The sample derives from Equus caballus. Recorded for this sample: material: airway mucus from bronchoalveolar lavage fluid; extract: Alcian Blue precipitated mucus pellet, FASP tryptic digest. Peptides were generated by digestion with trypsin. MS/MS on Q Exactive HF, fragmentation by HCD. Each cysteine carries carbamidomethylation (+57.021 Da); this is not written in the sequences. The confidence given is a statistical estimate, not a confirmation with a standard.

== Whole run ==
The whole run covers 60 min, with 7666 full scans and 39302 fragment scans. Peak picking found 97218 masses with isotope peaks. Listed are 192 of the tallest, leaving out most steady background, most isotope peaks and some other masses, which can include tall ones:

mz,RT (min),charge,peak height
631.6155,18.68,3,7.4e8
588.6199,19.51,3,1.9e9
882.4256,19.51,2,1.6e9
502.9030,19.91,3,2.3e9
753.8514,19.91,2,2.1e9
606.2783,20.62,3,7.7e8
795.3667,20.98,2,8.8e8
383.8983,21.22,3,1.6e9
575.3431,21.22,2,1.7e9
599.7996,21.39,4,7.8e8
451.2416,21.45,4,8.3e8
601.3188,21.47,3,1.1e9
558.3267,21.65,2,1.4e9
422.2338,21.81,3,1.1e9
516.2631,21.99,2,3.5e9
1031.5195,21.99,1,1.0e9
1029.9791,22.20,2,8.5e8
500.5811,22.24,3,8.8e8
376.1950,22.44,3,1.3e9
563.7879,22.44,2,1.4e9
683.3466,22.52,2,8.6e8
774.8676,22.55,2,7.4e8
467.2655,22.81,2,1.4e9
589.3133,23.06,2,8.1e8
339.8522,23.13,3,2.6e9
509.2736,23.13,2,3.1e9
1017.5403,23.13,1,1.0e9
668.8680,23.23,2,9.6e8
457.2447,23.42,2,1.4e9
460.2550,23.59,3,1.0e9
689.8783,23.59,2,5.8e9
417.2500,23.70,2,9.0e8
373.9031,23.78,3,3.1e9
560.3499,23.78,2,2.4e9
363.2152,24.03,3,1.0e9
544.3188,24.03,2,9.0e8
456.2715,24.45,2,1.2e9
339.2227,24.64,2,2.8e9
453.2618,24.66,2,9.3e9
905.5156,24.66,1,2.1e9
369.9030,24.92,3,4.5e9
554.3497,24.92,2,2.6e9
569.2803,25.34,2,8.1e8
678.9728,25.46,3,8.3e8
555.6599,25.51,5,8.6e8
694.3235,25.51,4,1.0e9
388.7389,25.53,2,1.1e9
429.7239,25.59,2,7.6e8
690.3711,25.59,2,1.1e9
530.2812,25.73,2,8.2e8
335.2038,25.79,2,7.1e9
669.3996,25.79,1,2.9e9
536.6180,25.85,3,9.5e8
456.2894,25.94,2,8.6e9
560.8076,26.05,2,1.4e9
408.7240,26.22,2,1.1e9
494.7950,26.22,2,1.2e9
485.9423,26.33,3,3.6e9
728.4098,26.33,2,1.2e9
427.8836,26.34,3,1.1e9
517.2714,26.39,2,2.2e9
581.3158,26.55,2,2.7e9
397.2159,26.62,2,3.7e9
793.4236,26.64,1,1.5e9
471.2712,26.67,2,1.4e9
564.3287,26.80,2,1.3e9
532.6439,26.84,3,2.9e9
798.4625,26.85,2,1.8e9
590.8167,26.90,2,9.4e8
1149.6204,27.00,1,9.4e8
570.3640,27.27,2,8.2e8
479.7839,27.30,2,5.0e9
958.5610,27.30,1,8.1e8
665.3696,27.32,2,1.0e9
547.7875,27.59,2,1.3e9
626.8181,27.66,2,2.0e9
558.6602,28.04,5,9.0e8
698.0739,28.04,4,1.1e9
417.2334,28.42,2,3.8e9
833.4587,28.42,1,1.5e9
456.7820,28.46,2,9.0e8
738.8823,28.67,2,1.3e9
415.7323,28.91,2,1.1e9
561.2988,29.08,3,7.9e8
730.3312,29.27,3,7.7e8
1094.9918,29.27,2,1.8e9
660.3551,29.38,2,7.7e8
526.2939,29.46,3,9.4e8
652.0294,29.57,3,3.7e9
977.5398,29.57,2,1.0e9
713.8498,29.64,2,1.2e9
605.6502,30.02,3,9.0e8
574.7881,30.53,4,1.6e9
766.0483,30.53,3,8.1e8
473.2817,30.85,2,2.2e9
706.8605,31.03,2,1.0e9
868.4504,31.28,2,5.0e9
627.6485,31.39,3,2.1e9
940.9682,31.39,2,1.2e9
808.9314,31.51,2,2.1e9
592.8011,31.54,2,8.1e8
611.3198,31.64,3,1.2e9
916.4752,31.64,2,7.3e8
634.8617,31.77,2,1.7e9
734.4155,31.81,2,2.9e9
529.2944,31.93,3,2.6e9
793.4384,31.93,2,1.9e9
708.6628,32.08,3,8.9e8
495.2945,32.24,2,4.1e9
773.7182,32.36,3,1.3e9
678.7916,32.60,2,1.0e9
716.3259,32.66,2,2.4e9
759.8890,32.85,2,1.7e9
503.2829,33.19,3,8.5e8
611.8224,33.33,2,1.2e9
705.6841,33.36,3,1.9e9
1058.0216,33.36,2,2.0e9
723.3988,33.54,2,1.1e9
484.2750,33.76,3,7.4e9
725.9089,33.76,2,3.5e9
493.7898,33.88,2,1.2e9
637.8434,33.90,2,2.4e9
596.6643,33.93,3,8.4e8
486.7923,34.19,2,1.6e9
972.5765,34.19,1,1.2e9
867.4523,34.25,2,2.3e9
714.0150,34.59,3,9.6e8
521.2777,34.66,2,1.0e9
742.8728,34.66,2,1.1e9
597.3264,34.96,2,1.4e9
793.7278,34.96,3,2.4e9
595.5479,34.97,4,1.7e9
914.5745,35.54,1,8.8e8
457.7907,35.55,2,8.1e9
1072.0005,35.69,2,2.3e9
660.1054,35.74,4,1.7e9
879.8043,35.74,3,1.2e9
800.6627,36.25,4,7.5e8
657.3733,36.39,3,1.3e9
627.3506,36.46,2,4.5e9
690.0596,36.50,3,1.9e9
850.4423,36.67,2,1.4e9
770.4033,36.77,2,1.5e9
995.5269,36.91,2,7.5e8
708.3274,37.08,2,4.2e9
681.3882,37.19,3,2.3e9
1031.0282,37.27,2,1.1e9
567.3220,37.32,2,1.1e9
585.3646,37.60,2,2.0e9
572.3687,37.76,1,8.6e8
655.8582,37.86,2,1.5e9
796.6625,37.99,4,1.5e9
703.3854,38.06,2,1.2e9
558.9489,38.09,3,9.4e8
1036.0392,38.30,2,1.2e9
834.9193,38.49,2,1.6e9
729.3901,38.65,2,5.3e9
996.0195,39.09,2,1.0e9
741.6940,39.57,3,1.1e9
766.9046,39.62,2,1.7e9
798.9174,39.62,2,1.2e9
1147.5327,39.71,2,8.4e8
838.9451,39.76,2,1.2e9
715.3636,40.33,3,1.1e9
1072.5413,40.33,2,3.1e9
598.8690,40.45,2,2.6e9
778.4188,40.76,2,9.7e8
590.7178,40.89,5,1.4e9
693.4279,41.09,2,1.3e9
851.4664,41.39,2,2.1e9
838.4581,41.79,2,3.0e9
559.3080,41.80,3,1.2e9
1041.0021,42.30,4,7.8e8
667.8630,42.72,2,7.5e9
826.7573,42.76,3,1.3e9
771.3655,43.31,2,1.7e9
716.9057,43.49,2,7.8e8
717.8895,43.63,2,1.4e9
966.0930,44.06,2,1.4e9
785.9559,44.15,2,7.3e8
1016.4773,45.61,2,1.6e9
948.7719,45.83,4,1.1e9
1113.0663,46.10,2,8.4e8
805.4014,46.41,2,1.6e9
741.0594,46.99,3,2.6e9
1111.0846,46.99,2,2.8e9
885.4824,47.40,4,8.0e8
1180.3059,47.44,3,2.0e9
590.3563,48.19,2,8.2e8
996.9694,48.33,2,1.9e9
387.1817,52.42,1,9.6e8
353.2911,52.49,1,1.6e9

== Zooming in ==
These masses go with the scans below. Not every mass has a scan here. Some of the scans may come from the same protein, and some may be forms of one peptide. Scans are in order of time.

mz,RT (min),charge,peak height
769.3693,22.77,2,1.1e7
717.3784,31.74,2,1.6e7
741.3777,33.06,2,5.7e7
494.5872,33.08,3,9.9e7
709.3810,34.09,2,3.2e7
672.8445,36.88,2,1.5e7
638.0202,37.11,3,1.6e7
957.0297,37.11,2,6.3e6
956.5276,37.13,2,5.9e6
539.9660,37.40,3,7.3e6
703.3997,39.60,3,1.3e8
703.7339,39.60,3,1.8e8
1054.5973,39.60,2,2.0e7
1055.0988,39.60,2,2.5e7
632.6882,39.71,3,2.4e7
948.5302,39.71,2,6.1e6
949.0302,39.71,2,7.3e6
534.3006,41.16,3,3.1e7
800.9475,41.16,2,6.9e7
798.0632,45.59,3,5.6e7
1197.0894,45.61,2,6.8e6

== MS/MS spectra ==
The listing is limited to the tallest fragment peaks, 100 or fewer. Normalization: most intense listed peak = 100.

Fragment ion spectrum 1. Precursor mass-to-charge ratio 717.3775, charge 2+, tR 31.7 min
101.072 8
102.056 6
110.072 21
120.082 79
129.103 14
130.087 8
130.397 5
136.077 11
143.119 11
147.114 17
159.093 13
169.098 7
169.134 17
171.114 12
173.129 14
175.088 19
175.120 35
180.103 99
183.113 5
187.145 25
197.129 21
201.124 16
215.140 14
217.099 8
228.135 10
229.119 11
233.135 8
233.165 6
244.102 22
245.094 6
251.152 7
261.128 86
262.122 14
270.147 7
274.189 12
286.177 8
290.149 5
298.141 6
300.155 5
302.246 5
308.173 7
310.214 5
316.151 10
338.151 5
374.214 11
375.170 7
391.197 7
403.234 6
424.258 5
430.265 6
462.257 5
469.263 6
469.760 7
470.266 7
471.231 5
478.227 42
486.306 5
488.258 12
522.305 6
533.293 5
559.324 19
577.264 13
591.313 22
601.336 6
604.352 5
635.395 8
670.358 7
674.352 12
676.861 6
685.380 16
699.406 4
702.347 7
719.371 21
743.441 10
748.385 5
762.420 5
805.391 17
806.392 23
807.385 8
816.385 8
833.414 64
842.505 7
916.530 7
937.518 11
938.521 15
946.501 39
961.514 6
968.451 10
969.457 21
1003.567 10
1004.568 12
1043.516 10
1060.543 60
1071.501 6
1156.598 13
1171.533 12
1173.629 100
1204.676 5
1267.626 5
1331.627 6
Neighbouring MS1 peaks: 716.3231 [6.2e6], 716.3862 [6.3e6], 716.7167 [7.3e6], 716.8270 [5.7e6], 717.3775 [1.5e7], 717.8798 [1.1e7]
Possible peptides:
1. LM(+15.99)LNLNQISTDR: high
From: a variant or close relative of Lipid-binding serum glycoprotein N-terminal domain-containing protein (LOC106782421, A0A9L0TF36)
Matched peaks:
| m/z | ion |
|---|---|
| 101.072 | immonium Q |
| 175.120 | y1 |
| 197.129 | b2-CH4SO |
| 233.135 | a2 |
| 261.128 | b2 |
| 290.149 | y2 |
| 310.214 | b3-CH4SO |
| 374.214 | b3 |
| 375.170 | internal M(+15.99)LN |
| 391.197 | y3 |
| 424.258 | b4-CH4SO |
| 471.231 | b4-NH3 |
| 478.227 | y4 |
| 488.258 | b4 |
| 591.313 | y5 |
| 601.336 | b5 |
| 685.380 | prec-CH4SO^2 |
| 702.347 | y6-NH3 |
| 719.371 | y6 |
| 816.385 | y7-NH3 |
| 833.414 | y7 |
| 938.521 | b8-H2O |
| 946.501 | y8 |
| 1043.516 | y9-NH3 |
| 1060.543 | y9 |
| 1156.598 | y10-NH3 |
| 1173.629 | y10 |

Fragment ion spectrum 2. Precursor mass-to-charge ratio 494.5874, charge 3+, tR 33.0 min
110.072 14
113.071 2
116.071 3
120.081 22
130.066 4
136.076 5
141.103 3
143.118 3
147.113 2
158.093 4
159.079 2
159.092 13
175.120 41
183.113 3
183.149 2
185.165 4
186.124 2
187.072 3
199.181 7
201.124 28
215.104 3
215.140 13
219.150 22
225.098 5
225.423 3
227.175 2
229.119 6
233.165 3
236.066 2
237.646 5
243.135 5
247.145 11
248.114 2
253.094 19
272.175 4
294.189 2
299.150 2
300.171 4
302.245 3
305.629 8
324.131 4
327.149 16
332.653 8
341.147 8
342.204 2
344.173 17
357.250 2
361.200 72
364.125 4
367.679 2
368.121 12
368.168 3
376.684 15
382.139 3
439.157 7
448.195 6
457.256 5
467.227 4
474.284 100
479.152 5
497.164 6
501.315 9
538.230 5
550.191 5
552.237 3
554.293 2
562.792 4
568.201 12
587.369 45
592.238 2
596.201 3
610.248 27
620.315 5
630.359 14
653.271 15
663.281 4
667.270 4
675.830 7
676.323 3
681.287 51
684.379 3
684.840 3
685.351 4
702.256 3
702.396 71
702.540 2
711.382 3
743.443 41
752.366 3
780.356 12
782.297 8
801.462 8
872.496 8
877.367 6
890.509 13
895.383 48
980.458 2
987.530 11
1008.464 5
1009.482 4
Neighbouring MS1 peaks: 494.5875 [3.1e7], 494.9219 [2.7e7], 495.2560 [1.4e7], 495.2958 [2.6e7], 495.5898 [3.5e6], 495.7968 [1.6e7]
Possible peptides:
1. LEDHDAVDILWR: high
From: a variant or close relative of Lipid-binding serum glycoprotein N-terminal domain-containing protein (LOC106782421, A0A9L0TF36)
Matched peaks:
| m/z | ion |
|---|---|
| 110.072 | immonium H |
| 158.093 | y1-NH3 |
| 159.092 | immonium W |
| 175.120 | y1 |
| 187.072 | internal DA |
| 199.181 | internal IL-CO |
| 201.124 | internal DI-CO |
| 215.104 | internal VD |
| 215.140 | a2 |
| 225.098 | internal DH-CO |
| 227.175 | internal IL |
| 229.119 | internal DI |
| 237.646 | y3^2 |
| 243.135 | b2 |
| 248.114 | b4^2 |
| 253.094 | internal DH |
| 272.175 | internal LW-CO |
| 294.189 | y4^2 |
| 300.171 | internal LW |
| 305.629 | b5^2 |
| 324.131 | internal HDA |
| 341.147 | b6^2 |
| 342.204 | internal DIL |
| 344.173 | y2-NH3 |
| 361.200 | y2 |
| 364.125 | internal EDH-H2O |
| 368.121 | internal DHD |
| 382.139 | internal EDH |
| 439.157 | internal DHDA |
| 448.195 | b8^2 |
| 457.256 | y3-NH3 |
| 474.284 | y3 |
| 497.164 | internal EDHD |
| 587.369 | y4 |
| 592.238 | b5-H2O |
| 610.248 | b5 |
| 620.315 | y10^2 |
| 663.281 | b6-H2O |
| 675.830 | y11-H2O^2 |
| 676.323 | y11-NH3^2 |
| 681.287 | b6 |
| 684.379 | y5-H2O |
| 684.840 | y11^2 |
| 702.396 | y5 |
| 780.356 | b7 |
| 801.462 | y6 |
| 872.496 | y7 |
| 877.367 | b8-H2O |
| 895.383 | b8 |
| 987.530 | y8 |
| 1008.464 | b9 |
Likely also present: VFLENVIR (2+), giving b2 247.145, y4 501.315, y5 630.359, y6 743.443, y7 890.509

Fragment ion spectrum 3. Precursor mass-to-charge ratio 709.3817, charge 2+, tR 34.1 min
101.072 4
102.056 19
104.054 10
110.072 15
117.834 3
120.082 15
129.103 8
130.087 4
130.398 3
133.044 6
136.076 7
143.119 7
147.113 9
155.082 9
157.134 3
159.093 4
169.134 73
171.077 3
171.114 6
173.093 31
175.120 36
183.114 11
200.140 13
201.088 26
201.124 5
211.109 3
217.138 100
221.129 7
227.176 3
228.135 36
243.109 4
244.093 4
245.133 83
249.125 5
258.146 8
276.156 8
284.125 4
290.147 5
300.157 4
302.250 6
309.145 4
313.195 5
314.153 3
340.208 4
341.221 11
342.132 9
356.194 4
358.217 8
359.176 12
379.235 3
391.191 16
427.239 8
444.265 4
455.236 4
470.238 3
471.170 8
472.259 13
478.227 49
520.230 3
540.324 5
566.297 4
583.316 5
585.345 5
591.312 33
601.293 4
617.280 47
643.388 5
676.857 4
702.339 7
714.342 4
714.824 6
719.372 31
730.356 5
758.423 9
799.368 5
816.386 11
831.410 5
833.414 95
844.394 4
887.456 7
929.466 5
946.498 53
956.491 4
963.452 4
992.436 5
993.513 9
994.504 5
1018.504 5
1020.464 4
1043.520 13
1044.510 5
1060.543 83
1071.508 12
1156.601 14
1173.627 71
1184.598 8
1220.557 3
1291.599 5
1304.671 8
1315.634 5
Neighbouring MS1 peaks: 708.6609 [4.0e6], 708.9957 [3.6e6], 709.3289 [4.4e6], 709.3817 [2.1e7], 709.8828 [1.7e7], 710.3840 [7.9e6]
Compared with scan 1, this peptide measures about 15.99 Da lighter. Shared peaks include scan 1's y3, y4, y5, y6, y7, y8, y9 and y10. Moved by the same mass: that scan's b2 to 245.133, b3 to 358.217, b4 to 472.259, b5 to 585.345.
Possible peptides:
1. LMLNLNQISTDR: high
From: a variant or close relative of Lipid-binding serum glycoprotein N-terminal domain-containing protein (LOC106782421, A0A9L0TF36)
Matched peaks:
| m/z | ion |
|---|---|
| 101.072 | immonium Q |
| 104.054 | immonium M |
| 175.120 | y1 |
| 183.114 | internal IS-H2O |
| 200.140 | internal LN-CO |
| 201.124 | internal IS |
| 217.138 | a2 |
| 228.135 | internal LN |
| 243.109 | internal NQ |
| 245.133 | b2 |
| 290.147 | y2 |
| 340.208 | b3-H2O |
| 341.221 | internal LNL |
| 356.194 | internal LNQ |
| 358.217 | b3 |
| 359.176 | internal MLN |
| 391.191 | y3 |
| 444.265 | a4 |
| 455.236 | b4-NH3 |
| 470.238 | internal NLNQ |
| 472.259 | b4 |
| 478.227 | y4 |
| 585.345 | b5 |
| 591.312 | y5 |
| 702.339 | y6-NH3 |
| 719.372 | y6 |
| 816.386 | y7-NH3 |
| 833.414 | y7 |
| 929.466 | y8-NH3 |
| 946.498 | y8 |
| 1043.520 | y9-NH3 |
| 1060.543 | y9 |
| 1156.601 | y10-NH3 |
| 1173.627 | y10 |
| 1304.671 | y11 |

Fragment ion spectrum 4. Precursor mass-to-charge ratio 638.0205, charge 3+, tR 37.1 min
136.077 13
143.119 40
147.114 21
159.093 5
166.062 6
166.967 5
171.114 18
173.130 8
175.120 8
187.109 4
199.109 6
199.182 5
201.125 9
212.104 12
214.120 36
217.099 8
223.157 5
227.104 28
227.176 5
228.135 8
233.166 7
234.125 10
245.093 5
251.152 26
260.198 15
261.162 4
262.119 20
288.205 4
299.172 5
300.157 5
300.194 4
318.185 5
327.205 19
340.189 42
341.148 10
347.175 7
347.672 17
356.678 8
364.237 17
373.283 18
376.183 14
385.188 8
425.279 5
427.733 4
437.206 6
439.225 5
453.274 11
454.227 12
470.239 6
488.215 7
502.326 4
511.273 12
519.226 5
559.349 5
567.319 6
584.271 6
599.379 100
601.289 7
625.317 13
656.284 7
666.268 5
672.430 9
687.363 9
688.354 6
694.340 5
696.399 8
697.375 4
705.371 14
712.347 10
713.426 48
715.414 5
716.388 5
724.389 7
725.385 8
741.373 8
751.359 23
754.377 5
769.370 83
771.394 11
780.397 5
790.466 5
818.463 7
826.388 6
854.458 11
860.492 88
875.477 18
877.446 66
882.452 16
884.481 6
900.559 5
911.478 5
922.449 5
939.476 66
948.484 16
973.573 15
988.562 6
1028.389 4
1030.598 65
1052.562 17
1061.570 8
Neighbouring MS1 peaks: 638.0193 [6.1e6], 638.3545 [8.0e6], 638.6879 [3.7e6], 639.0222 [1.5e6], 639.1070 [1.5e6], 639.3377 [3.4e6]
Possible peptides:
1. IHLM(+15.99)NSGIGLFNPELLK: high
From: a variant or close relative of Lipid-binding serum glycoprotein N-terminal domain-containing protein (LOC106782421, A0A9L0TF36)
Matched peaks:
| m/z | ion |
|---|---|
| 143.119 | internal GI-CO |
| 147.114 | y1 |
| 171.114 | internal GI |
| 199.109 | internal PE-CO |
| 199.182 | internal LL-CO |
| 212.104 | internal NP |
| 223.157 | a2 |
| 227.104 | internal PE |
| 227.176 | internal LL |
| 228.135 | internal GIG |
| 233.166 | internal LF-CO |
| 234.125 | internal FN-CO |
| 251.152 | b2 |
| 260.198 | y2 |
| 261.162 | internal LF |
| 262.119 | internal FN |
| 300.194 | y5^2 |
| 318.185 | internal GLF |
| 340.189 | internal PEL |
| 341.148 | internal NPE |
| 347.672 | b6-H2O^2 |
| 356.678 | b6^2 |
| 364.237 | b3 |
| 373.283 | y3 |
| 376.183 | b7-H2O^2 |
| 385.188 | b7^2 |
| 453.274 | internal PELL |
| 470.239 | b9^2 |
| 488.215 | internal FNPE |
| 502.326 | y4 |
| 511.273 | b4 |
| 599.379 | y5 |
| 625.317 | b5 |
| 694.340 | b6-H2O |
| 696.399 | y6-NH3 |
| 705.371 | b7-CH4SO |
| 712.347 | b6 |
| 713.426 | y6 |
| 741.373 | a7 |
| 751.359 | b7-H2O |
| 769.370 | b7 |
| 854.458 | a8 |
| 860.492 | y7 |
| 875.477 | b9-CH4SO |
| 882.452 | b8 |
| 911.478 | a9 |
| 922.449 | b9-NH3 |
| 939.476 | b9 |
| 973.573 | y8 |
| 988.562 | b10-CH4SO |
| 1030.598 | y9 |
| 1052.562 | b10 |

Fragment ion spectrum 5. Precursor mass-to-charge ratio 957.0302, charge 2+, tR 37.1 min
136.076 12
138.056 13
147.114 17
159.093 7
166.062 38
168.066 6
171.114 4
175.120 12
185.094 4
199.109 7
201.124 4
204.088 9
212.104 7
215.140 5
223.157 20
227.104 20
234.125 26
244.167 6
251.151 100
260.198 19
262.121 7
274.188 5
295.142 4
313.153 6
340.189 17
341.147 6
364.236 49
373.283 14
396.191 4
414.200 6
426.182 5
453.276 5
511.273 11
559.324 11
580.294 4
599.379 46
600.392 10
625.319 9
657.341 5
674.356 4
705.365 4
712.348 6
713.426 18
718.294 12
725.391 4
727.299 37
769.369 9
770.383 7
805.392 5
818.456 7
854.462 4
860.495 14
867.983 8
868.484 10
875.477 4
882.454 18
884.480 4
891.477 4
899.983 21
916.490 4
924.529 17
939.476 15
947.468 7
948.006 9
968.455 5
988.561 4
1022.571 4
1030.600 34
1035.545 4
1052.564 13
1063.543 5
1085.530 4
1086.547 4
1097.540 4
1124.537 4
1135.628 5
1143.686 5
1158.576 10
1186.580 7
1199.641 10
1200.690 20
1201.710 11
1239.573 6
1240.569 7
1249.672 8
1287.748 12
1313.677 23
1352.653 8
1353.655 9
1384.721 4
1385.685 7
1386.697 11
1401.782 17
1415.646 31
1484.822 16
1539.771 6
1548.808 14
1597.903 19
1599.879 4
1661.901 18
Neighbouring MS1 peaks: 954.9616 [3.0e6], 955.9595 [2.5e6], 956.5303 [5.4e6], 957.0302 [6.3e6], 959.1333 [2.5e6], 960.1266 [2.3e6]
Possible peptides:
1. IHLM(+15.99)NSGIGLFNPELLK picked at isotope +1: high
From: a variant or close relative of Lipid-binding serum glycoprotein N-terminal domain-containing protein (LOC106782421, A0A9L0TF36)
Matched peaks:
| m/z | ion |
|---|---|
| 147.114 | y1 |
| 171.114 | internal GI |
| 199.109 | internal PE-CO |
| 212.104 | internal NP |
| 223.157 | a2 |
| 227.104 | internal PE |
| 234.125 | internal FN-CO |
| 251.151 | b2 |
| 260.198 | y2 |
| 262.121 | internal FN |
| 340.189 | internal PEL |
| 341.147 | internal NPE |
| 364.236 | b3 |
| 373.283 | y3 |
| 453.276 | internal PELL |
| 511.273 | b4 |
| 599.379 | y5 |
| 625.319 | b5 |
| 657.341 | b12^2 |
| 712.348 | b6 |
| 713.426 | y6 |
| 769.369 | b7 |
| 770.383 | b14^2 |
| 818.456 | b8-CH4SO |
| 854.462 | a8 |
| 860.495 | y7 |
| 867.983 | y16-CH4SO^2 |
| 868.484 | y16-CH4SO^2+i |
| 875.477 | b9-CH4SO |
| 882.454 | b8 |
| 891.477 | y16-NH3^2 |
| 899.983 | y16^2 |
| 924.529 | prec-CH4SO^2 |
| 939.476 | b9 |
| 948.006 | prec-NH3^2 |
| 988.561 | b10-CH4SO |
| 1030.600 | y9 |
| 1052.564 | b10 |
| 1135.628 | b11-CH4SO |
| 1143.686 | y10 |
| 1199.641 | b11 |
| 1249.672 | b12-CH4SO |
| 1287.748 | y12 |
| 1313.677 | b12 |
| 1401.782 | y13 |
| 1484.822 | y14-CH4SO |
| 1539.771 | b14 |
| 1548.808 | y14 |
| 1597.903 | y15-CH4SO |
| 1661.901 | y15 |

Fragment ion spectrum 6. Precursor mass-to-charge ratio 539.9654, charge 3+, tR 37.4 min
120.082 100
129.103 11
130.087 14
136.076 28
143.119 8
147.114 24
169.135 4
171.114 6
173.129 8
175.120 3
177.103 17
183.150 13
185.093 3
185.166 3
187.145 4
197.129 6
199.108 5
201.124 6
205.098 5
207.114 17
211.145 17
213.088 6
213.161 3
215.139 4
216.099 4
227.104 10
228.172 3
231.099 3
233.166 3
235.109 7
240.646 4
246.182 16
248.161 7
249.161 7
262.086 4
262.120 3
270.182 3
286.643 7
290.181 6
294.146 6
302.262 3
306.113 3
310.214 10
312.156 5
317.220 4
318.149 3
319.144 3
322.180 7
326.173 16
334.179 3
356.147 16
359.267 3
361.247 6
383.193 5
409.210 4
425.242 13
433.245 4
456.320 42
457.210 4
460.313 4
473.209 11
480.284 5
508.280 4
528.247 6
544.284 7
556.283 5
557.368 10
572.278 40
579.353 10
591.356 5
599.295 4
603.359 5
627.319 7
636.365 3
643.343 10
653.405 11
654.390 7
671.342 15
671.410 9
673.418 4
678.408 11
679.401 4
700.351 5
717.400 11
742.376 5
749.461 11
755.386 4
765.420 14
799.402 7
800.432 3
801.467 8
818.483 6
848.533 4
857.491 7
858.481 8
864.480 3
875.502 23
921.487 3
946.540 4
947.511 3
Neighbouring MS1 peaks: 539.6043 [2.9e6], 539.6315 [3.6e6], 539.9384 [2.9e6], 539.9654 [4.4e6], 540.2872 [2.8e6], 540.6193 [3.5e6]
Possible peptides:
1. VPLDM(+15.99)VAGFNTPLVK picked at isotope +1: high
From: a variant or close relative of Lipid-binding serum glycoprotein N-terminal domain-containing protein (LOC106782421, A0A9L0TF36)
Matched peaks:
| m/z | ion |
|---|---|
| 120.082 | immonium F |
| 129.103 | y1-H2O |
| 130.087 | y1-NH3 |
| 143.119 | internal VA-CO |
| 147.114 | y1 |
| 169.135 | a2 |
| 171.114 | internal VA |
| 177.103 | internal GF-CO |
| 183.150 | internal PL-CO |
| 185.166 | internal LV-CO |
| 197.129 | b2 |
| 199.108 | internal TP |
| 205.098 | internal GF |
| 211.145 | internal PL |
| 213.161 | internal LV |
| 216.099 | internal NT |
| 228.172 | y2-H2O |
| 246.182 | y2 |
| 262.120 | internal FN |
| 270.182 | y5-H2O^2 |
| 310.214 | b3 |
| 318.149 | internal M(+15.99)VA |
| 319.144 | internal GFN |
| 326.173 | internal PLD |
| 359.267 | y3 |
| 425.242 | b4 |
| 456.320 | y4 |
| 473.209 | internal PLDM(+15.99) |
| 508.280 | b5-CH4SO |
| 544.284 | a5 |
| 557.368 | y5 |
| 572.278 | b5 |
| 653.405 | y6-H2O |
| 654.390 | y6-NH3 |
| 671.342 | b6 |
| 671.410 | y6 |
| 742.376 | b7 |
| 799.402 | b8 |
| 818.483 | y7 |
| 857.491 | y8-H2O |
| 858.481 | y8-NH3 |
| 875.502 | y8 |
| 946.540 | y9 |

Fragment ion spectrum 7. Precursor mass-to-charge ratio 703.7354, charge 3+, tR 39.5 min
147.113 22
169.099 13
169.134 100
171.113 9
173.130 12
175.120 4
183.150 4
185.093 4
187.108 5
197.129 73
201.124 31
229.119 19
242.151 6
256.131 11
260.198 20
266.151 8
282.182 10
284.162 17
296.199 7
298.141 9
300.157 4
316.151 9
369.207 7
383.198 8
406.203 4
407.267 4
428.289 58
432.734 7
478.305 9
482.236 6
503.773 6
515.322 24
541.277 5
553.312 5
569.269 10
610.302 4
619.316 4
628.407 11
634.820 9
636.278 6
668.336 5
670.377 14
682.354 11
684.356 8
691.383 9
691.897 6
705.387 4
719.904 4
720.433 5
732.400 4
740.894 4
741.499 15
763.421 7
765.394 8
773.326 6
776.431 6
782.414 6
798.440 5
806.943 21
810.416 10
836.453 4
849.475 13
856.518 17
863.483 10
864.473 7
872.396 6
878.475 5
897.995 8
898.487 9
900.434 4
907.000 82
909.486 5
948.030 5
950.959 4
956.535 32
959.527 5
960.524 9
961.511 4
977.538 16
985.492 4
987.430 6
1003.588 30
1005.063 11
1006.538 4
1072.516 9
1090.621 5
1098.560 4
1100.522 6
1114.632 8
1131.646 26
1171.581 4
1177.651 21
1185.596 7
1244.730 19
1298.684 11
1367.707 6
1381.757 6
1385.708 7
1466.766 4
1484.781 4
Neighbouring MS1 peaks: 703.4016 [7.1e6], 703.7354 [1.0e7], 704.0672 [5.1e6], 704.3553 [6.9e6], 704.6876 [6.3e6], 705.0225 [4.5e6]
Possible peptides:
1. VPVSLSSGHLQFDLLSPAIK picked at isotope +1: high
From: a variant or close relative of Lipid-binding serum glycoprotein N-terminal domain-containing protein (LOC106782421, A0A9L0TF36)
Matched peaks:
| m/z | ion |
|---|---|
| 147.113 | y1 |
| 169.099 | internal PA |
| 169.134 | a2 |
| 173.130 | internal SL-CO |
| 185.093 | internal SP |
| 187.108 | internal VS |
| 197.129 | b2 |
| 201.124 | internal SL |
| 229.119 | internal DL |
| 242.151 | internal LQ |
| 256.131 | internal SPA |
| 260.198 | y2 |
| 266.151 | internal PVS-H2O |
| 282.182 | internal PAI |
| 284.162 | internal PVS |
| 296.199 | b3 |
| 428.289 | y4 |
| 432.734 | b9^2 |
| 478.305 | b5-H2O |
| 515.322 | y5 |
| 553.312 | b11^2 |
| 628.407 | y6 |
| 670.377 | b7 |
| 684.356 | b13^2 |
| 719.904 | y13^2 |
| 740.894 | b14^2 |
| 763.421 | y14^2 |
| 806.943 | y15^2 |
| 856.518 | y8 |
| 863.483 | y16^2 |
| 897.995 | y17-H2O^2 |
| 898.487 | y17-NH3^2 |
| 907.000 | y17^2 |
| 948.030 | y18-NH3^2 |
| 956.535 | y18^2 |
| 959.527 | b10-H2O |
| 960.524 | b10-H2O+i |
| 977.538 | b10 |
| 1003.588 | y9 |
| 1005.063 | y19^2 |
| 1131.646 | y10 |
| 1244.730 | y11 |
| 1367.707 | b13 |

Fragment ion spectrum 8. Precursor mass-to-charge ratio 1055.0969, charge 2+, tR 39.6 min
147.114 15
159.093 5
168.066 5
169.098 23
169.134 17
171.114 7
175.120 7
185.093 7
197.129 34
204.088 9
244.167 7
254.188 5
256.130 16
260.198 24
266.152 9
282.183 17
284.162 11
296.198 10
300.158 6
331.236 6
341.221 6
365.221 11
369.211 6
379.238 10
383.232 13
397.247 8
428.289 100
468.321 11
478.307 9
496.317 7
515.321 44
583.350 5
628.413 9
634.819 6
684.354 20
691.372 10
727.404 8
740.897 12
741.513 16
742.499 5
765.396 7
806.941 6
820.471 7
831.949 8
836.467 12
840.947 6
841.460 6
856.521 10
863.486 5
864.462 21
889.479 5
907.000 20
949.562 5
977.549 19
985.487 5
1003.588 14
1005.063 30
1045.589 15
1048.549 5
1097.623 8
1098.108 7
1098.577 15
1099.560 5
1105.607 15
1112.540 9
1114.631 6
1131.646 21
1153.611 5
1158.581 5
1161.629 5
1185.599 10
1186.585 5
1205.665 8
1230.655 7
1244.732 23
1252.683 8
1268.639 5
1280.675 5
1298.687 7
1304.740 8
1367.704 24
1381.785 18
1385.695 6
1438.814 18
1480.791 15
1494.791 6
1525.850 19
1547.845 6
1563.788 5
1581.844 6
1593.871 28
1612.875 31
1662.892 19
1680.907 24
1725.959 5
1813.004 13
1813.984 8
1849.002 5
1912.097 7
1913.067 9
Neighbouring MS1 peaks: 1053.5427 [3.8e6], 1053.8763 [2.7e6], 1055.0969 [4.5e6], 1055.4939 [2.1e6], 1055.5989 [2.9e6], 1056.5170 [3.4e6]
Possible peptides:
1. VPVSLSSGHLQFDLLSPAIK picked at isotope +1: high
From: a variant or close relative of Lipid-binding serum glycoprotein N-terminal domain-containing protein (LOC106782421, A0A9L0TF36)
Matched peaks:
| m/z | ion |
|---|---|
| 147.114 | y1 |
| 169.098 | internal PA |
| 169.134 | a2 |
| 185.093 | internal SP |
| 197.129 | b2 |
| 256.130 | internal SPA |
| 260.198 | y2 |
| 266.152 | internal PVS-H2O |
| 282.183 | internal PAI |
| 284.162 | internal PVS |
| 296.198 | b3 |
| 331.236 | y3 |
| 365.221 | b4-H2O |
| 383.232 | b4 |
| 397.247 | internal PVSL |
| 428.289 | y4 |
| 468.321 | a5 |
| 478.307 | b5-H2O |
| 496.317 | b5 |
| 515.321 | y5 |
| 583.350 | b6 |
| 628.413 | y6 |
| 684.354 | b13^2 |
| 727.404 | b8 |
| 740.897 | b14^2 |
| 806.941 | y15^2 |
| 831.949 | b16-H2O^2 |
| 836.467 | a9 |
| 856.521 | y8 |
| 863.486 | y16^2 |
| 864.462 | b9 |
| 889.479 | b17^2 |
| 907.000 | y17^2 |
| 977.549 | b10 |
| 1003.588 | y9 |
| 1005.063 | y19^2 |
| 1045.589 | prec-H2O^2 |
| 1105.607 | b11 |
| 1114.631 | y10-NH3 |
| 1131.646 | y10 |
| 1244.732 | y11 |
| 1252.683 | b12 |
| 1367.704 | b13 |
| 1381.785 | y12 |
| 1438.814 | y13 |
| 1480.791 | b14 |
| 1525.850 | y14 |
| 1593.871 | b15 |
| 1612.875 | y15 |
| 1662.892 | b16-H2O |
| 1680.907 | b16 |
| 1725.959 | y16 |
| 1813.004 | y17 |
| 1849.002 | b18 |

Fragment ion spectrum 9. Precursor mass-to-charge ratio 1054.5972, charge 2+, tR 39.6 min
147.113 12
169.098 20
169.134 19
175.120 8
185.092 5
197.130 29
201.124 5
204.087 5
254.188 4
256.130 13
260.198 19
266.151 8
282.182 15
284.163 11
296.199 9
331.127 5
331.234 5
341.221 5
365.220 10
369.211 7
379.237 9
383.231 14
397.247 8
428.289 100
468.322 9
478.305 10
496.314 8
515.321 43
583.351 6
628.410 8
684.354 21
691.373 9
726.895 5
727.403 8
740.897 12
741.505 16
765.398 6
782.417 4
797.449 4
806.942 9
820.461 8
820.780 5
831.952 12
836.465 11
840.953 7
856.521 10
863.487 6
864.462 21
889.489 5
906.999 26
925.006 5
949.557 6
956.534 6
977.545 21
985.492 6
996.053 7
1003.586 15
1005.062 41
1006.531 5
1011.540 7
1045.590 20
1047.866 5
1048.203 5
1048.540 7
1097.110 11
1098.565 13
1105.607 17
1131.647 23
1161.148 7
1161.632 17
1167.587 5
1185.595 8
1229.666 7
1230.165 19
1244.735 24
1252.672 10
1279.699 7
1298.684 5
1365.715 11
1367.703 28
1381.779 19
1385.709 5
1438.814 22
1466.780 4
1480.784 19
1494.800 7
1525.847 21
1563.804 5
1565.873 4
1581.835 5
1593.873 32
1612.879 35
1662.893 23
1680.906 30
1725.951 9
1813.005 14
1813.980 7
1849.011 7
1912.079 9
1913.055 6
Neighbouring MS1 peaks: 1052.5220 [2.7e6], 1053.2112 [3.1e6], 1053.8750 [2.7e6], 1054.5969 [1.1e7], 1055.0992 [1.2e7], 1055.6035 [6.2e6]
Possible peptides:
1. VPVSLSSGHLQFDLLSPAIK: high
From: a variant or close relative of Lipid-binding serum glycoprotein N-terminal domain-containing protein (LOC106782421, A0A9L0TF36)
Matched peaks:
| m/z | ion |
|---|---|
| 147.113 | y1 |
| 169.098 | internal PA |
| 169.134 | a2 |
| 185.092 | internal SP |
| 197.130 | b2 |
| 201.124 | internal SL |
| 256.130 | internal SPA |
| 260.198 | y2 |
| 266.151 | internal PVS-H2O |
| 282.182 | internal PAI |
| 284.163 | internal PVS |
| 296.199 | b3 |
| 331.234 | y3 |
| 365.220 | b4-H2O |
| 383.231 | b4 |
| 397.247 | internal PVSL |
| 428.289 | y4 |
| 468.322 | a5 |
| 478.305 | b5-H2O |
| 496.314 | b5 |
| 515.321 | y5 |
| 583.351 | b6 |
| 628.410 | y6 |
| 684.354 | b13^2 |
| 727.403 | b8 |
| 740.897 | b14^2 |
| 806.942 | y15^2 |
| 831.952 | b16-H2O^2 |
| 836.465 | a9 |
| 840.953 | b16^2 |
| 856.521 | y8 |
| 863.487 | y16^2 |
| 864.462 | b9 |
| 889.489 | b17^2 |
| 906.999 | y17^2 |
| 925.006 | b18^2 |
| 949.557 | a10 |
| 956.534 | y18^2 |
| 977.545 | b10 |
| 996.053 | y19-H2O^2 |
| 1003.586 | y9 |
| 1005.062 | y19^2 |
| 1045.590 | prec-H2O^2 |
| 1105.607 | b11 |
| 1131.647 | y10 |
| 1244.735 | y11 |
| 1252.672 | b12 |
| 1367.703 | b13 |
| 1381.779 | y12 |
| 1438.814 | y13 |
| 1480.784 | b14 |
| 1525.847 | y14 |
| 1565.873 | a15 |
| 1593.873 | b15 |
| 1612.879 | y15 |
| 1662.893 | b16-H2O |
| 1680.906 | b16 |
| 1725.951 | y16 |
| 1813.005 | y17 |
| 1849.011 | b18 |
| 1912.079 | y18 |

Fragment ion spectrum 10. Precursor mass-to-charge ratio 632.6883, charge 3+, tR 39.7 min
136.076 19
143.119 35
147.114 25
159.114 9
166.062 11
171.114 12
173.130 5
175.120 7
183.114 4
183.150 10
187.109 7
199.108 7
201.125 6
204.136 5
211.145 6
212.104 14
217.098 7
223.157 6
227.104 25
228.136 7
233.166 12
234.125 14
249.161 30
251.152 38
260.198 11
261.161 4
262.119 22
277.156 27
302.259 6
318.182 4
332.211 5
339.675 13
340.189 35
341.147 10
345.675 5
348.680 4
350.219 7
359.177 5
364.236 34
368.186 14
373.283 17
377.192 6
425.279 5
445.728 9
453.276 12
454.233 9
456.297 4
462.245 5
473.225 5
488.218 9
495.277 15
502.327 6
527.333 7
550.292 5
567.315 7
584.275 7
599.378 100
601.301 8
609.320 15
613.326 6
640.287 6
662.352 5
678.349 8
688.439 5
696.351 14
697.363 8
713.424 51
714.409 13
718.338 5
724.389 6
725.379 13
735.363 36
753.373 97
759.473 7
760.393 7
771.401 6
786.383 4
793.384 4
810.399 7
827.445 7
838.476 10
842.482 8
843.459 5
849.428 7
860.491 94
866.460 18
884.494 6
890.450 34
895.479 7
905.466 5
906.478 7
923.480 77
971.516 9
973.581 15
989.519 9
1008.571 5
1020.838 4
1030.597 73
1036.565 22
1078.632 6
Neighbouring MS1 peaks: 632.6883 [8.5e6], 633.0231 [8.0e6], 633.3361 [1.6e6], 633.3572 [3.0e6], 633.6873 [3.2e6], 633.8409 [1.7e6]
Against scan 4, the neutral mass is about 16.00 Da lighter. Shared peaks include scan 4's y2, y3, y4, y5, y6, y7, y8 and y9. Shifted by that mass, divided by the ion's charge: scan 4's b4 to 495.277, b5 to 609.320, b6 to 696.351, b6^2 to 348.680, b7 to 753.373.
Possible peptides:
1. IHLMNSGIGLFNPELLK: high
From: a variant or close relative of Lipid-binding serum glycoprotein N-terminal domain-containing protein (LOC106782421, A0A9L0TF36)
Matched peaks:
| m/z | ion |
|---|---|
| 143.119 | internal GI-CO |
| 147.114 | y1 |
| 171.114 | internal GI |
| 199.108 | internal PE-CO |
| 212.104 | internal NP |
| 223.157 | a2 |
| 227.104 | internal PE |
| 228.136 | internal GIG |
| 233.166 | internal LF-CO |
| 234.125 | internal FN-CO |
| 251.152 | b2 |
| 260.198 | y2 |
| 261.161 | internal LF |
| 262.119 | internal FN |
| 318.182 | internal GLF |
| 339.675 | b6-H2O^2 |
| 340.189 | internal PEL |
| 341.147 | internal NPE |
| 348.680 | b6^2 |
| 359.177 | internal LMN |
| 364.236 | b3 |
| 368.186 | b7-H2O^2 |
| 373.283 | y3 |
| 377.192 | b7^2 |
| 454.233 | internal NPEL |
| 462.245 | b9^2 |
| 488.218 | internal FNPE |
| 495.277 | b4 |
| 502.327 | y4 |
| 599.378 | y5 |
| 609.320 | b5 |
| 696.351 | b6 |
| 713.424 | y6 |
| 725.379 | a7 |
| 735.363 | b7-H2O |
| 753.373 | b7 |
| 842.482 | y7-H2O |
| 843.459 | y7-NH3 |
| 849.428 | b8-NH3 |
| 860.491 | y7 |
| 866.460 | b8 |
| 905.466 | b9-H2O |
| 923.480 | b9 |
| 973.581 | y8 |
| 1008.571 | a10 |
| 1030.597 | y9 |
| 1036.565 | b10 |

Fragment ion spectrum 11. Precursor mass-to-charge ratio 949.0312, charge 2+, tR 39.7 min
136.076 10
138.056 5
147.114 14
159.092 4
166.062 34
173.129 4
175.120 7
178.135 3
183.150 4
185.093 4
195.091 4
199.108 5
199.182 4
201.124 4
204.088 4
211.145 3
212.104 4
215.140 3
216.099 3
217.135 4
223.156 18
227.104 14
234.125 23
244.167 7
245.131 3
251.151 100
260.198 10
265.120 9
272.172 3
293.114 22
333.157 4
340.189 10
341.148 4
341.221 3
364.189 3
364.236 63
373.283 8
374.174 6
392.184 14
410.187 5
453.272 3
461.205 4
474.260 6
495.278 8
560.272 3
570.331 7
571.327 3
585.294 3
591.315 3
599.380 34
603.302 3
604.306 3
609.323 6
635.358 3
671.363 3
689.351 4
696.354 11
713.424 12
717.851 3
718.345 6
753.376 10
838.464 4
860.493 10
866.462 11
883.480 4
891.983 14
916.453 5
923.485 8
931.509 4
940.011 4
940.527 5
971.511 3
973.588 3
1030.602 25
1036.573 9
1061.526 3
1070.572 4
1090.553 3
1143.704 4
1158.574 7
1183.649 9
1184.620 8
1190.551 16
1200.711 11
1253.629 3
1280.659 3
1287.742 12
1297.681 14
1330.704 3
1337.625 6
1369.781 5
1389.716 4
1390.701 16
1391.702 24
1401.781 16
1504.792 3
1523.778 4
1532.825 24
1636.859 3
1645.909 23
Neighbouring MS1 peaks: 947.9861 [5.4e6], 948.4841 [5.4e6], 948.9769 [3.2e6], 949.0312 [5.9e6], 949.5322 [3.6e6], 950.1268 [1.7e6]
Possible peptides:
1. IHLMNSGIGLFNPELLK picked at isotope +1: high
From: a variant or close relative of Lipid-binding serum glycoprotein N-terminal domain-containing protein (LOC106782421, A0A9L0TF36)
Matched peaks:
| m/z | ion |
|---|---|
| 147.114 | y1 |
| 199.108 | internal PE-CO |
| 212.104 | internal NP |
| 223.156 | a2 |
| 227.104 | internal PE |
| 251.151 | b2 |
| 260.198 | y2 |
| 340.189 | internal PEL |
| 341.148 | internal NPE |
| 341.221 | internal GIGL |
| 364.236 | b3 |
| 373.283 | y3 |
| 453.272 | internal PELL |
| 495.278 | b4 |
| 591.315 | b5-H2O |
| 599.380 | y5 |
| 609.323 | b5 |
| 689.351 | b13-NH3^2 |
| 696.354 | b6 |
| 713.424 | y6 |
| 753.376 | b7 |
| 838.464 | a8 |
| 860.493 | y7 |
| 866.462 | b8 |
| 883.480 | y16-NH3^2 |
| 891.983 | y16^2 |
| 923.485 | b9 |
| 940.011 | prec-NH3^2 |
| 1030.602 | y9 |
| 1036.573 | b10 |
| 1200.711 | y11 |
| 1280.659 | b12-NH3 |
| 1287.742 | y12 |
| 1297.681 | b12 |
| 1401.781 | y13 |
| 1523.778 | b14 |
| 1532.825 | y14 |
| 1636.859 | b15 |
| 1645.909 | y15 |

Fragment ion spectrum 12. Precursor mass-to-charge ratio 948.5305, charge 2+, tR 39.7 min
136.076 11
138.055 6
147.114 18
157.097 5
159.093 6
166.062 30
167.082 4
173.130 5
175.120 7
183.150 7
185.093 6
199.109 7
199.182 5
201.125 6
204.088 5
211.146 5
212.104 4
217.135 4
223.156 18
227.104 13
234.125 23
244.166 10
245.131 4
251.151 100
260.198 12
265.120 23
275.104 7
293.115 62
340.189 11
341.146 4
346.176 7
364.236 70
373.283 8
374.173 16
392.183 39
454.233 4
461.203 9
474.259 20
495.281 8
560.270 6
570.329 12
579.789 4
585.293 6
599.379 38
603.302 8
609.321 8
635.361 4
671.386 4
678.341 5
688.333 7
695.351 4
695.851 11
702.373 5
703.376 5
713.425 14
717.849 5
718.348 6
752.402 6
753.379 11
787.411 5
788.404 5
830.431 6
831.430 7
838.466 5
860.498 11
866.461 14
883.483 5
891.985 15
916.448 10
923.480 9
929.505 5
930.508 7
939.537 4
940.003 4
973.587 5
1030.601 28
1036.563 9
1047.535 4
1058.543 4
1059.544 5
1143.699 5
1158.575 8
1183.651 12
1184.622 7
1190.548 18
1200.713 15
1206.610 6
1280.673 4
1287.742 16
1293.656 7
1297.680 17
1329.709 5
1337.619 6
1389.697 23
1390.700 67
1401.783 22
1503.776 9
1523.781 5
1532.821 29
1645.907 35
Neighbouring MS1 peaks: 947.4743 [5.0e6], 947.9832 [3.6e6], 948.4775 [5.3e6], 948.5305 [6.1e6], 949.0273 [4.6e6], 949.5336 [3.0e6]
Same neutral mass as scan 10, in a different charge state and at about the same time. The peaks in common include that scan's y1, y2, y3, y5, y6, y7, y8 and y9.
Possible peptides:
1. IHLMNSGIGLFNPELLK: high
From: a variant or close relative of Lipid-binding serum glycoprotein N-terminal domain-containing protein (LOC106782421, A0A9L0TF36)
Matched peaks:
| m/z | ion |
|---|---|
| 147.114 | y1 |
| 199.109 | internal PE-CO |
| 212.104 | internal NP |
| 223.156 | a2 |
| 227.104 | internal PE |
| 251.151 | b2 |
| 260.198 | y2 |
| 340.189 | internal PEL |
| 341.146 | internal NPE |
| 364.236 | b3 |
| 373.283 | y3 |
| 454.233 | internal NPEL |
| 495.281 | b4 |
| 599.379 | y5 |
| 609.321 | b5 |
| 635.361 | y12-H2O^2 |
| 678.341 | b6-H2O |
| 713.425 | y6 |
| 753.379 | b7 |
| 838.466 | a8 |
| 860.498 | y7 |
| 866.461 | b8 |
| 883.483 | y16-NH3^2 |
| 891.985 | y16^2 |
| 923.480 | b9 |
| 939.537 | prec-H2O^2 |
| 940.003 | prec-NH3^2 |
| 973.587 | y8 |
| 1030.601 | y9 |
| 1036.563 | b10 |
| 1143.699 | y10 |
| 1183.651 | b11 |
| 1200.713 | y11 |
| 1287.742 | y12 |
| 1297.680 | b12 |
| 1401.783 | y13 |
| 1523.781 | b14 |
| 1532.821 | y14 |
| 1645.907 | y15 |
Likely also present: EYVLPSFEVQVEPTEK (2+), giving b2 293.115, b3 392.183, y4 474.259, y5 603.302, y6 702.373, y7 830.431, y8 929.505, y9 1058.543, y12 1389.697

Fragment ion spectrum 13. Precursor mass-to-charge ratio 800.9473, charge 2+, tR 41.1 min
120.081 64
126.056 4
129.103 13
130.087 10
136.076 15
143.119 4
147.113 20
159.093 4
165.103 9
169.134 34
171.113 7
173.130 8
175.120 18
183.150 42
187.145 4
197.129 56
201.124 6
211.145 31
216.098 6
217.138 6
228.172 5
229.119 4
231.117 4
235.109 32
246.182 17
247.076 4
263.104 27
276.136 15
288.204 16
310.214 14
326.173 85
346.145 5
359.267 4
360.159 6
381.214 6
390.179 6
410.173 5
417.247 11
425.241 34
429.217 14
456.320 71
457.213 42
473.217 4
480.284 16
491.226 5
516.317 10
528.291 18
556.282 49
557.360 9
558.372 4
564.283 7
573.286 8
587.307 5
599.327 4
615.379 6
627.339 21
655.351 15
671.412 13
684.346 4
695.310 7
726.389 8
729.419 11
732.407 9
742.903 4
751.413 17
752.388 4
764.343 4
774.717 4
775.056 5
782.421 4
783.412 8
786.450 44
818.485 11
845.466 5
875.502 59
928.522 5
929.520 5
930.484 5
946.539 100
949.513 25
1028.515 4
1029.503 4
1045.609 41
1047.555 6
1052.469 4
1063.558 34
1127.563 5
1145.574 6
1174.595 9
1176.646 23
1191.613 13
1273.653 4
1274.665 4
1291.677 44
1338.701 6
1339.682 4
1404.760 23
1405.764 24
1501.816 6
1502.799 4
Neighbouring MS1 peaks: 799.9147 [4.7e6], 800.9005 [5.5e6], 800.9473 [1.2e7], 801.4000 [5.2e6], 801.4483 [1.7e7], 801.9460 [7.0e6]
Possible peptides:
1. VPLDMVAGFNTPLVK: high
From: a variant or close relative of Lipid-binding serum glycoprotein N-terminal domain-containing protein (LOC106782421, A0A9L0TF36)
Matched peaks:
| m/z | ion |
|---|---|
| 120.081 | immonium F |
| 129.103 | y1-H2O |
| 130.087 | y1-NH3 |
| 143.119 | internal VA-CO |
| 147.113 | y1 |
| 169.134 | a2 |
| 171.113 | internal VA |
| 183.150 | internal PL-CO |
| 197.129 | b2 |
| 201.124 | internal LD-CO |
| 211.145 | internal PL |
| 216.098 | internal NT |
| 228.172 | y2-H2O |
| 229.119 | internal LD |
| 231.117 | internal MV |
| 246.182 | y2 |
| 247.076 | internal DM |
| 276.136 | internal AGF |
| 310.214 | b3 |
| 326.173 | internal PLD |
| 346.145 | internal DMV |
| 359.267 | y3 |
| 360.159 | internal LDM |
| 390.179 | internal AGFN |
| 425.241 | b4 |
| 456.320 | y4 |
| 457.213 | internal PLDM |
| 528.291 | a5 |
| 556.282 | b5 |
| 655.351 | b6 |
| 671.412 | y6 |
| 726.389 | b7 |
| 742.903 | y14-NH3^2 |
| 751.413 | y14^2 |
| 783.412 | b8 |
| 818.485 | y7 |
| 875.502 | y8 |
| 928.522 | y9-H2O |
| 929.520 | y9-NH3 |
| 930.484 | b9 |
| 946.539 | y9 |
| 1045.609 | y10 |
| 1127.563 | b11-H2O |
| 1145.574 | b11 |
| 1176.646 | y11 |
| 1291.677 | y12 |
| 1404.760 | y13 |
| 1405.764 | y13+i |
| 1501.816 | y14 |

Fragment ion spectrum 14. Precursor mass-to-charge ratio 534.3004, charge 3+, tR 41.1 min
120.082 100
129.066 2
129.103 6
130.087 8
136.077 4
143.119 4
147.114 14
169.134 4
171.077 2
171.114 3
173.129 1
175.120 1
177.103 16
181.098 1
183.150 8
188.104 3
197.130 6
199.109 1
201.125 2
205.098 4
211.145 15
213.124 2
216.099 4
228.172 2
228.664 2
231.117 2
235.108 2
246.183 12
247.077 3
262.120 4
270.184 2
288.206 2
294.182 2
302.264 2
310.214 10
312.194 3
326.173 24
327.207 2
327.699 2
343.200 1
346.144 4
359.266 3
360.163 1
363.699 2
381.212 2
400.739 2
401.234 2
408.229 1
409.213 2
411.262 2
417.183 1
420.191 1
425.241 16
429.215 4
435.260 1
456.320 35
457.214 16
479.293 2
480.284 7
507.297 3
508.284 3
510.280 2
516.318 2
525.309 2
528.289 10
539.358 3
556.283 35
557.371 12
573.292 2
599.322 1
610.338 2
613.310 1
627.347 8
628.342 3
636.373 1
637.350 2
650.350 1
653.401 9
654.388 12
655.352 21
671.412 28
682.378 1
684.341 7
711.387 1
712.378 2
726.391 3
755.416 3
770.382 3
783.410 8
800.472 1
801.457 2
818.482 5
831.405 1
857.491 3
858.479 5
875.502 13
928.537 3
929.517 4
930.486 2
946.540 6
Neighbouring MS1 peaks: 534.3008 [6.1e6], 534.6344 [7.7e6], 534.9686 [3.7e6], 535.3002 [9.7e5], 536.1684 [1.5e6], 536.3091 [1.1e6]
The same neutral mass as scan 13, in a different charge state and at about the same time. Recurring here: that scan's y1, y2, y3, y4, y6, y7, y8 and y9.
Possible peptides:
1. VPLDMVAGFNTPLVK: high
From: a variant or close relative of Lipid-binding serum glycoprotein N-terminal domain-containing protein (LOC106782421, A0A9L0TF36)
Matched peaks:
| m/z | ion |
|---|---|
| 120.082 | immonium F |
| 129.066 | internal AG |
| 129.103 | y1-H2O |
| 130.087 | y1-NH3 |
| 143.119 | internal VA-CO |
| 147.114 | y1 |
| 169.134 | a2 |
| 171.114 | internal VA |
| 177.103 | internal GF-CO |
| 181.098 | internal TP-H2O |
| 183.150 | internal PL-CO |
| 188.104 | internal NT-CO |
| 197.130 | b2 |
| 199.109 | internal TP |
| 205.098 | internal GF |
| 211.145 | internal PL |
| 216.099 | internal NT |
| 228.172 | y2-H2O |
| 228.664 | y4^2 |
| 231.117 | internal MV |
| 246.183 | y2 |
| 247.077 | internal DM |
| 262.120 | internal FN |
| 270.184 | y5-H2O^2 |
| 294.182 | internal TPL-H2O |
| 310.214 | b3 |
| 312.194 | internal TPL |
| 326.173 | internal PLD |
| 327.207 | y6-H2O^2 |
| 327.699 | y6-NH3^2 |
| 346.144 | internal DMV |
| 359.266 | y3 |
| 360.163 | internal LDM |
| 400.739 | y7-H2O^2 |
| 401.234 | y7-NH3^2 |
| 411.262 | internal TPLV |
| 417.183 | internal DMVA |
| 420.191 | internal GFNT |
| 425.241 | b4 |
| 456.320 | y4 |
| 457.214 | internal PLDM |
| 528.289 | a5 |
| 539.358 | y5-H2O |
| 556.283 | b5 |
| 557.371 | y5 |
| 653.401 | y6-H2O |
| 654.388 | y6-NH3 |
| 655.352 | b6 |
| 671.412 | y6 |
| 726.391 | b7 |
| 755.416 | a8 |
| 783.410 | b8 |
| 800.472 | y7-H2O |
| 801.457 | y7-NH3 |
| 818.482 | y7 |
| 857.491 | y8-H2O |
| 858.479 | y8-NH3 |
| 875.502 | y8 |
| 928.537 | y9-H2O |
| 929.517 | y9-NH3 |
| 930.486 | b9 |
| 946.540 | y9 |

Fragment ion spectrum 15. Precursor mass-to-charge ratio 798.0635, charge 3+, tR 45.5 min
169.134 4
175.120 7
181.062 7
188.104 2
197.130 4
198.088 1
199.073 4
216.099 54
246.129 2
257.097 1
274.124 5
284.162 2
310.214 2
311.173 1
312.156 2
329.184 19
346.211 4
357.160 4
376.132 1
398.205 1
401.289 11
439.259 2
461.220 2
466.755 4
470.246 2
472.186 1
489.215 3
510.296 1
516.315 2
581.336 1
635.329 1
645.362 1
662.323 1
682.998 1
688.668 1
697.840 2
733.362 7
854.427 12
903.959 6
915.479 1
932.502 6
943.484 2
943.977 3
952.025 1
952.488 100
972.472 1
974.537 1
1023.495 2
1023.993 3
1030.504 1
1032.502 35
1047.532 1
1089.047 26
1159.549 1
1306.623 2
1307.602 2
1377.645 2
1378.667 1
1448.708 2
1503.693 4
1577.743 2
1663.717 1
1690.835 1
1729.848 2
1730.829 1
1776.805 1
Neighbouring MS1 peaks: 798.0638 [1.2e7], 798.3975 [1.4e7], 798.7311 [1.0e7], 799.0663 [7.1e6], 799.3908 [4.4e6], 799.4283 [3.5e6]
Possible peptides:
1. SQLCPVIEAAFEDMREDLLR: high
From: a variant or close relative of Lipid-binding serum glycoprotein N-terminal domain-containing protein (LOC106782421, A0A9L0TF36)
Matched peaks:
| m/z | ion |
|---|---|
| 169.134 | internal PV-CO |
| 175.120 | y1 |
| 188.104 | a2 |
| 197.130 | internal PV |
| 198.088 | b2-H2O |
| 199.073 | b2-NH3 |
| 216.099 | b2 |
| 246.129 | internal LC-CO |
| 274.124 | internal LC |
| 310.214 | internal PVI |
| 311.173 | b3-H2O |
| 312.156 | b3-NH3 |
| 329.184 | b3 |
| 357.160 | internal CPV |
| 401.289 | y3 |
| 439.259 | internal PVIE |
| 461.220 | a4 |
| 466.755 | y7^2 |
| 470.246 | internal LCPV |
| 472.186 | b4-NH3 |
| 489.215 | b4 |
| 510.296 | internal PVIEA |
| 516.315 | y4 |
| 581.336 | internal PVIEAA |
| 645.362 | y5 |
| 662.323 | y10^2 |
| 688.668 | y17^3 |
| 697.840 | y11^2 |
| 733.362 | y12^2 |
| 854.427 | y14^2 |
| 903.959 | y15^2 |
| 915.479 | y7-NH3 |
| 932.502 | y7 |
| 943.484 | y16-H2O^2 |
| 943.977 | y16-NH3^2 |
| 952.488 | y16^2 |
| 1023.495 | y17-H2O^2 |
| 1023.993 | y17-NH3^2 |
| 1030.504 | y8-NH3 |
| 1032.502 | y17^2 |
| 1047.532 | y8 |
| 1089.047 | y18^2 |
| 1159.549 | y9-NH3 |
| 1306.623 | y10-NH3 |
| 1377.645 | y11-NH3 |
| 1577.743 | y13-NH3 |

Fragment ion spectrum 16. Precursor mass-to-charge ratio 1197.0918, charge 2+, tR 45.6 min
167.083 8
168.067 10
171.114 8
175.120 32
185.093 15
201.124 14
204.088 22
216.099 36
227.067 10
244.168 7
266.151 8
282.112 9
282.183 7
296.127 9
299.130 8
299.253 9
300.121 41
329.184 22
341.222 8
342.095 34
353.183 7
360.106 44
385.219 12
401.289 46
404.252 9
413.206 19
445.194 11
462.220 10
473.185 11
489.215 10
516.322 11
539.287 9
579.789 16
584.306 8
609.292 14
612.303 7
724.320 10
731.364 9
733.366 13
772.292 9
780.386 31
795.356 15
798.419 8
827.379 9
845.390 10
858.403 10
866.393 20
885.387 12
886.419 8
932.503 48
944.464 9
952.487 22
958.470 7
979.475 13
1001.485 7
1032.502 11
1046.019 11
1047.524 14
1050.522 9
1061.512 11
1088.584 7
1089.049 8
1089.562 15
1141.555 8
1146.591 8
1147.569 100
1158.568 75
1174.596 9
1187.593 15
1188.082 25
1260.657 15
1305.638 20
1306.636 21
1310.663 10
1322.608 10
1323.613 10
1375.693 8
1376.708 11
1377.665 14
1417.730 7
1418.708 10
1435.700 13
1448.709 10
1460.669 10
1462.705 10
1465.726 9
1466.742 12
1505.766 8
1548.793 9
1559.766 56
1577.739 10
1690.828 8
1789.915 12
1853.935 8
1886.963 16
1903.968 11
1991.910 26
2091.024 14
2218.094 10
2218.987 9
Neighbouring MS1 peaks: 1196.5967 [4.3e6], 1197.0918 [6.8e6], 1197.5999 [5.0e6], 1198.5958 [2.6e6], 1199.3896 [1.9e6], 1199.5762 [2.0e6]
Possible peptides:
1. SQLCPVIEAAFEDMREDLLR picked at isotope +1: high
From: a variant or close relative of Lipid-binding serum glycoprotein N-terminal domain-containing protein (LOC106782421, A0A9L0TF36)
Matched peaks:
| m/z | ion |
|---|---|
| 175.120 | y1 |
| 216.099 | b2 |
| 329.184 | b3 |
| 401.289 | y3 |
| 489.215 | b4 |
| 516.322 | y4 |
| 733.366 | y12^2 |
| 798.419 | b7 |
| 932.503 | y7 |
| 952.487 | y16^2 |
| 1032.502 | y17^2 |
| 1047.524 | y8 |
| 1089.049 | y18^2 |
| 1158.568 | y9-H2O |
| 1187.593 | prec-H2O^2 |
| 1188.082 | prec-NH3^2 |
| 1305.638 | y10-H2O |
| 1306.636 | y10-NH3 |
| 1377.665 | y11-NH3 |
| 1448.709 | y12-NH3 |
| 1460.669 | b13 |
| 1465.726 | y12 |
| 1577.739 | y13-NH3 |
| 1690.828 | y14-NH3 |
| 1789.915 | y15-NH3 |
| 1886.963 | y16-NH3 |
| 1903.968 | y16 |
| 1991.910 | b17 |
| 2218.094 | b19 |

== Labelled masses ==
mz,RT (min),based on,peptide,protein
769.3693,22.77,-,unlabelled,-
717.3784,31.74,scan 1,LM(+15.99)LNLNQISTDR,a variant or close relative of Lipid-binding serum glycoprotein N-terminal domain-containing protein (A0A9L0TF36)
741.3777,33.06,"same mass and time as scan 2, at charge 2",LEDHDAVDILWR,a variant or close relative of Lipid-binding serum glycoprotein N-terminal domain-containing protein (A0A9L0TF36)
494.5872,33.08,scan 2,LEDHDAVDILWR,a variant or close relative of Lipid-binding serum glycoprotein N-terminal domain-containing protein (A0A9L0TF36)
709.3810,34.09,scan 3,LMLNLNQISTDR,a variant or close relative of Lipid-binding serum glycoprotein N-terminal domain-containing protein (A0A9L0TF36)
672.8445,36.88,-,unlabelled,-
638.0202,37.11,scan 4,IHLM(+15.99)NSGIGLFNPELLK,a variant or close relative of Lipid-binding serum glycoprotein N-terminal domain-containing protein (A0A9L0TF36)
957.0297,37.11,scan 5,IHLM(+15.99)NSGIGLFNPELLK picked at isotope +1,a variant or close relative of Lipid-binding serum glycoprotein N-terminal domain-containing protein (A0A9L0TF36)
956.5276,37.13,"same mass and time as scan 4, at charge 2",IHLM(+15.99)NSGIGLFNPELLK,a variant or close relative of Lipid-binding serum glycoprotein N-terminal domain-containing protein (A0A9L0TF36)
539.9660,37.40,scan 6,VPLDM(+15.99)VAGFNTPLVK picked at isotope +1,a variant or close relative of Lipid-binding serum glycoprotein N-terminal domain-containing protein (A0A9L0TF36)
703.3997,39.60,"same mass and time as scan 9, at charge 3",VPVSLSSGHLQFDLLSPAIK,a variant or close relative of Lipid-binding serum glycoprotein N-terminal domain-containing protein (A0A9L0TF36)
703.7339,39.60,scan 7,VPVSLSSGHLQFDLLSPAIK picked at isotope +1,a variant or close relative of Lipid-binding serum glycoprotein N-terminal domain-containing protein (A0A9L0TF36)
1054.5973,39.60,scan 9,VPVSLSSGHLQFDLLSPAIK,a variant or close relative of Lipid-binding serum glycoprotein N-terminal domain-containing protein (A0A9L0TF36)
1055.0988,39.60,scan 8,VPVSLSSGHLQFDLLSPAIK picked at isotope +1,a variant or close relative of Lipid-binding serum glycoprotein N-terminal domain-containing protein (A0A9L0TF36)
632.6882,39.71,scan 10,IHLMNSGIGLFNPELLK,a variant or close relative of Lipid-binding serum glycoprotein N-terminal domain-containing protein (A0A9L0TF36)
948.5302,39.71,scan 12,IHLMNSGIGLFNPELLK,a variant or close relative of Lipid-binding serum glycoprotein N-terminal domain-containing protein (A0A9L0TF36)
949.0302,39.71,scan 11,IHLMNSGIGLFNPELLK picked at isotope +1,a variant or close relative of Lipid-binding serum glycoprotein N-terminal domain-containing protein (A0A9L0TF36)
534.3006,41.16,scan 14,VPLDMVAGFNTPLVK,a variant or close relative of Lipid-binding serum glycoprotein N-terminal domain-containing protein (A0A9L0TF36)
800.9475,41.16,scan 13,VPLDMVAGFNTPLVK,a variant or close relative of Lipid-binding serum glycoprotein N-terminal domain-containing protein (A0A9L0TF36)
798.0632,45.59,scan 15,SQLCPVIEAAFEDMREDLLR,a variant or close relative of Lipid-binding serum glycoprotein N-terminal domain-containing protein (A0A9L0TF36)
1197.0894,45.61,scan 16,SQLCPVIEAAFEDMREDLLR picked at isotope +1,a variant or close relative of Lipid-binding serum glycoprotein N-terminal domain-containing protein (A0A9L0TF36)

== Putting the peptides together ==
- Scans 1, 2, 3, 4, 5, 6, 7, 8, 9, 10, 11, 12, 13, 14, 15 and 16: 6 peptides of Lipid-binding serum glycoprotein N-terminal domain-containing protein (LOC106782421, A0A9L0TF36) or of its close relatives.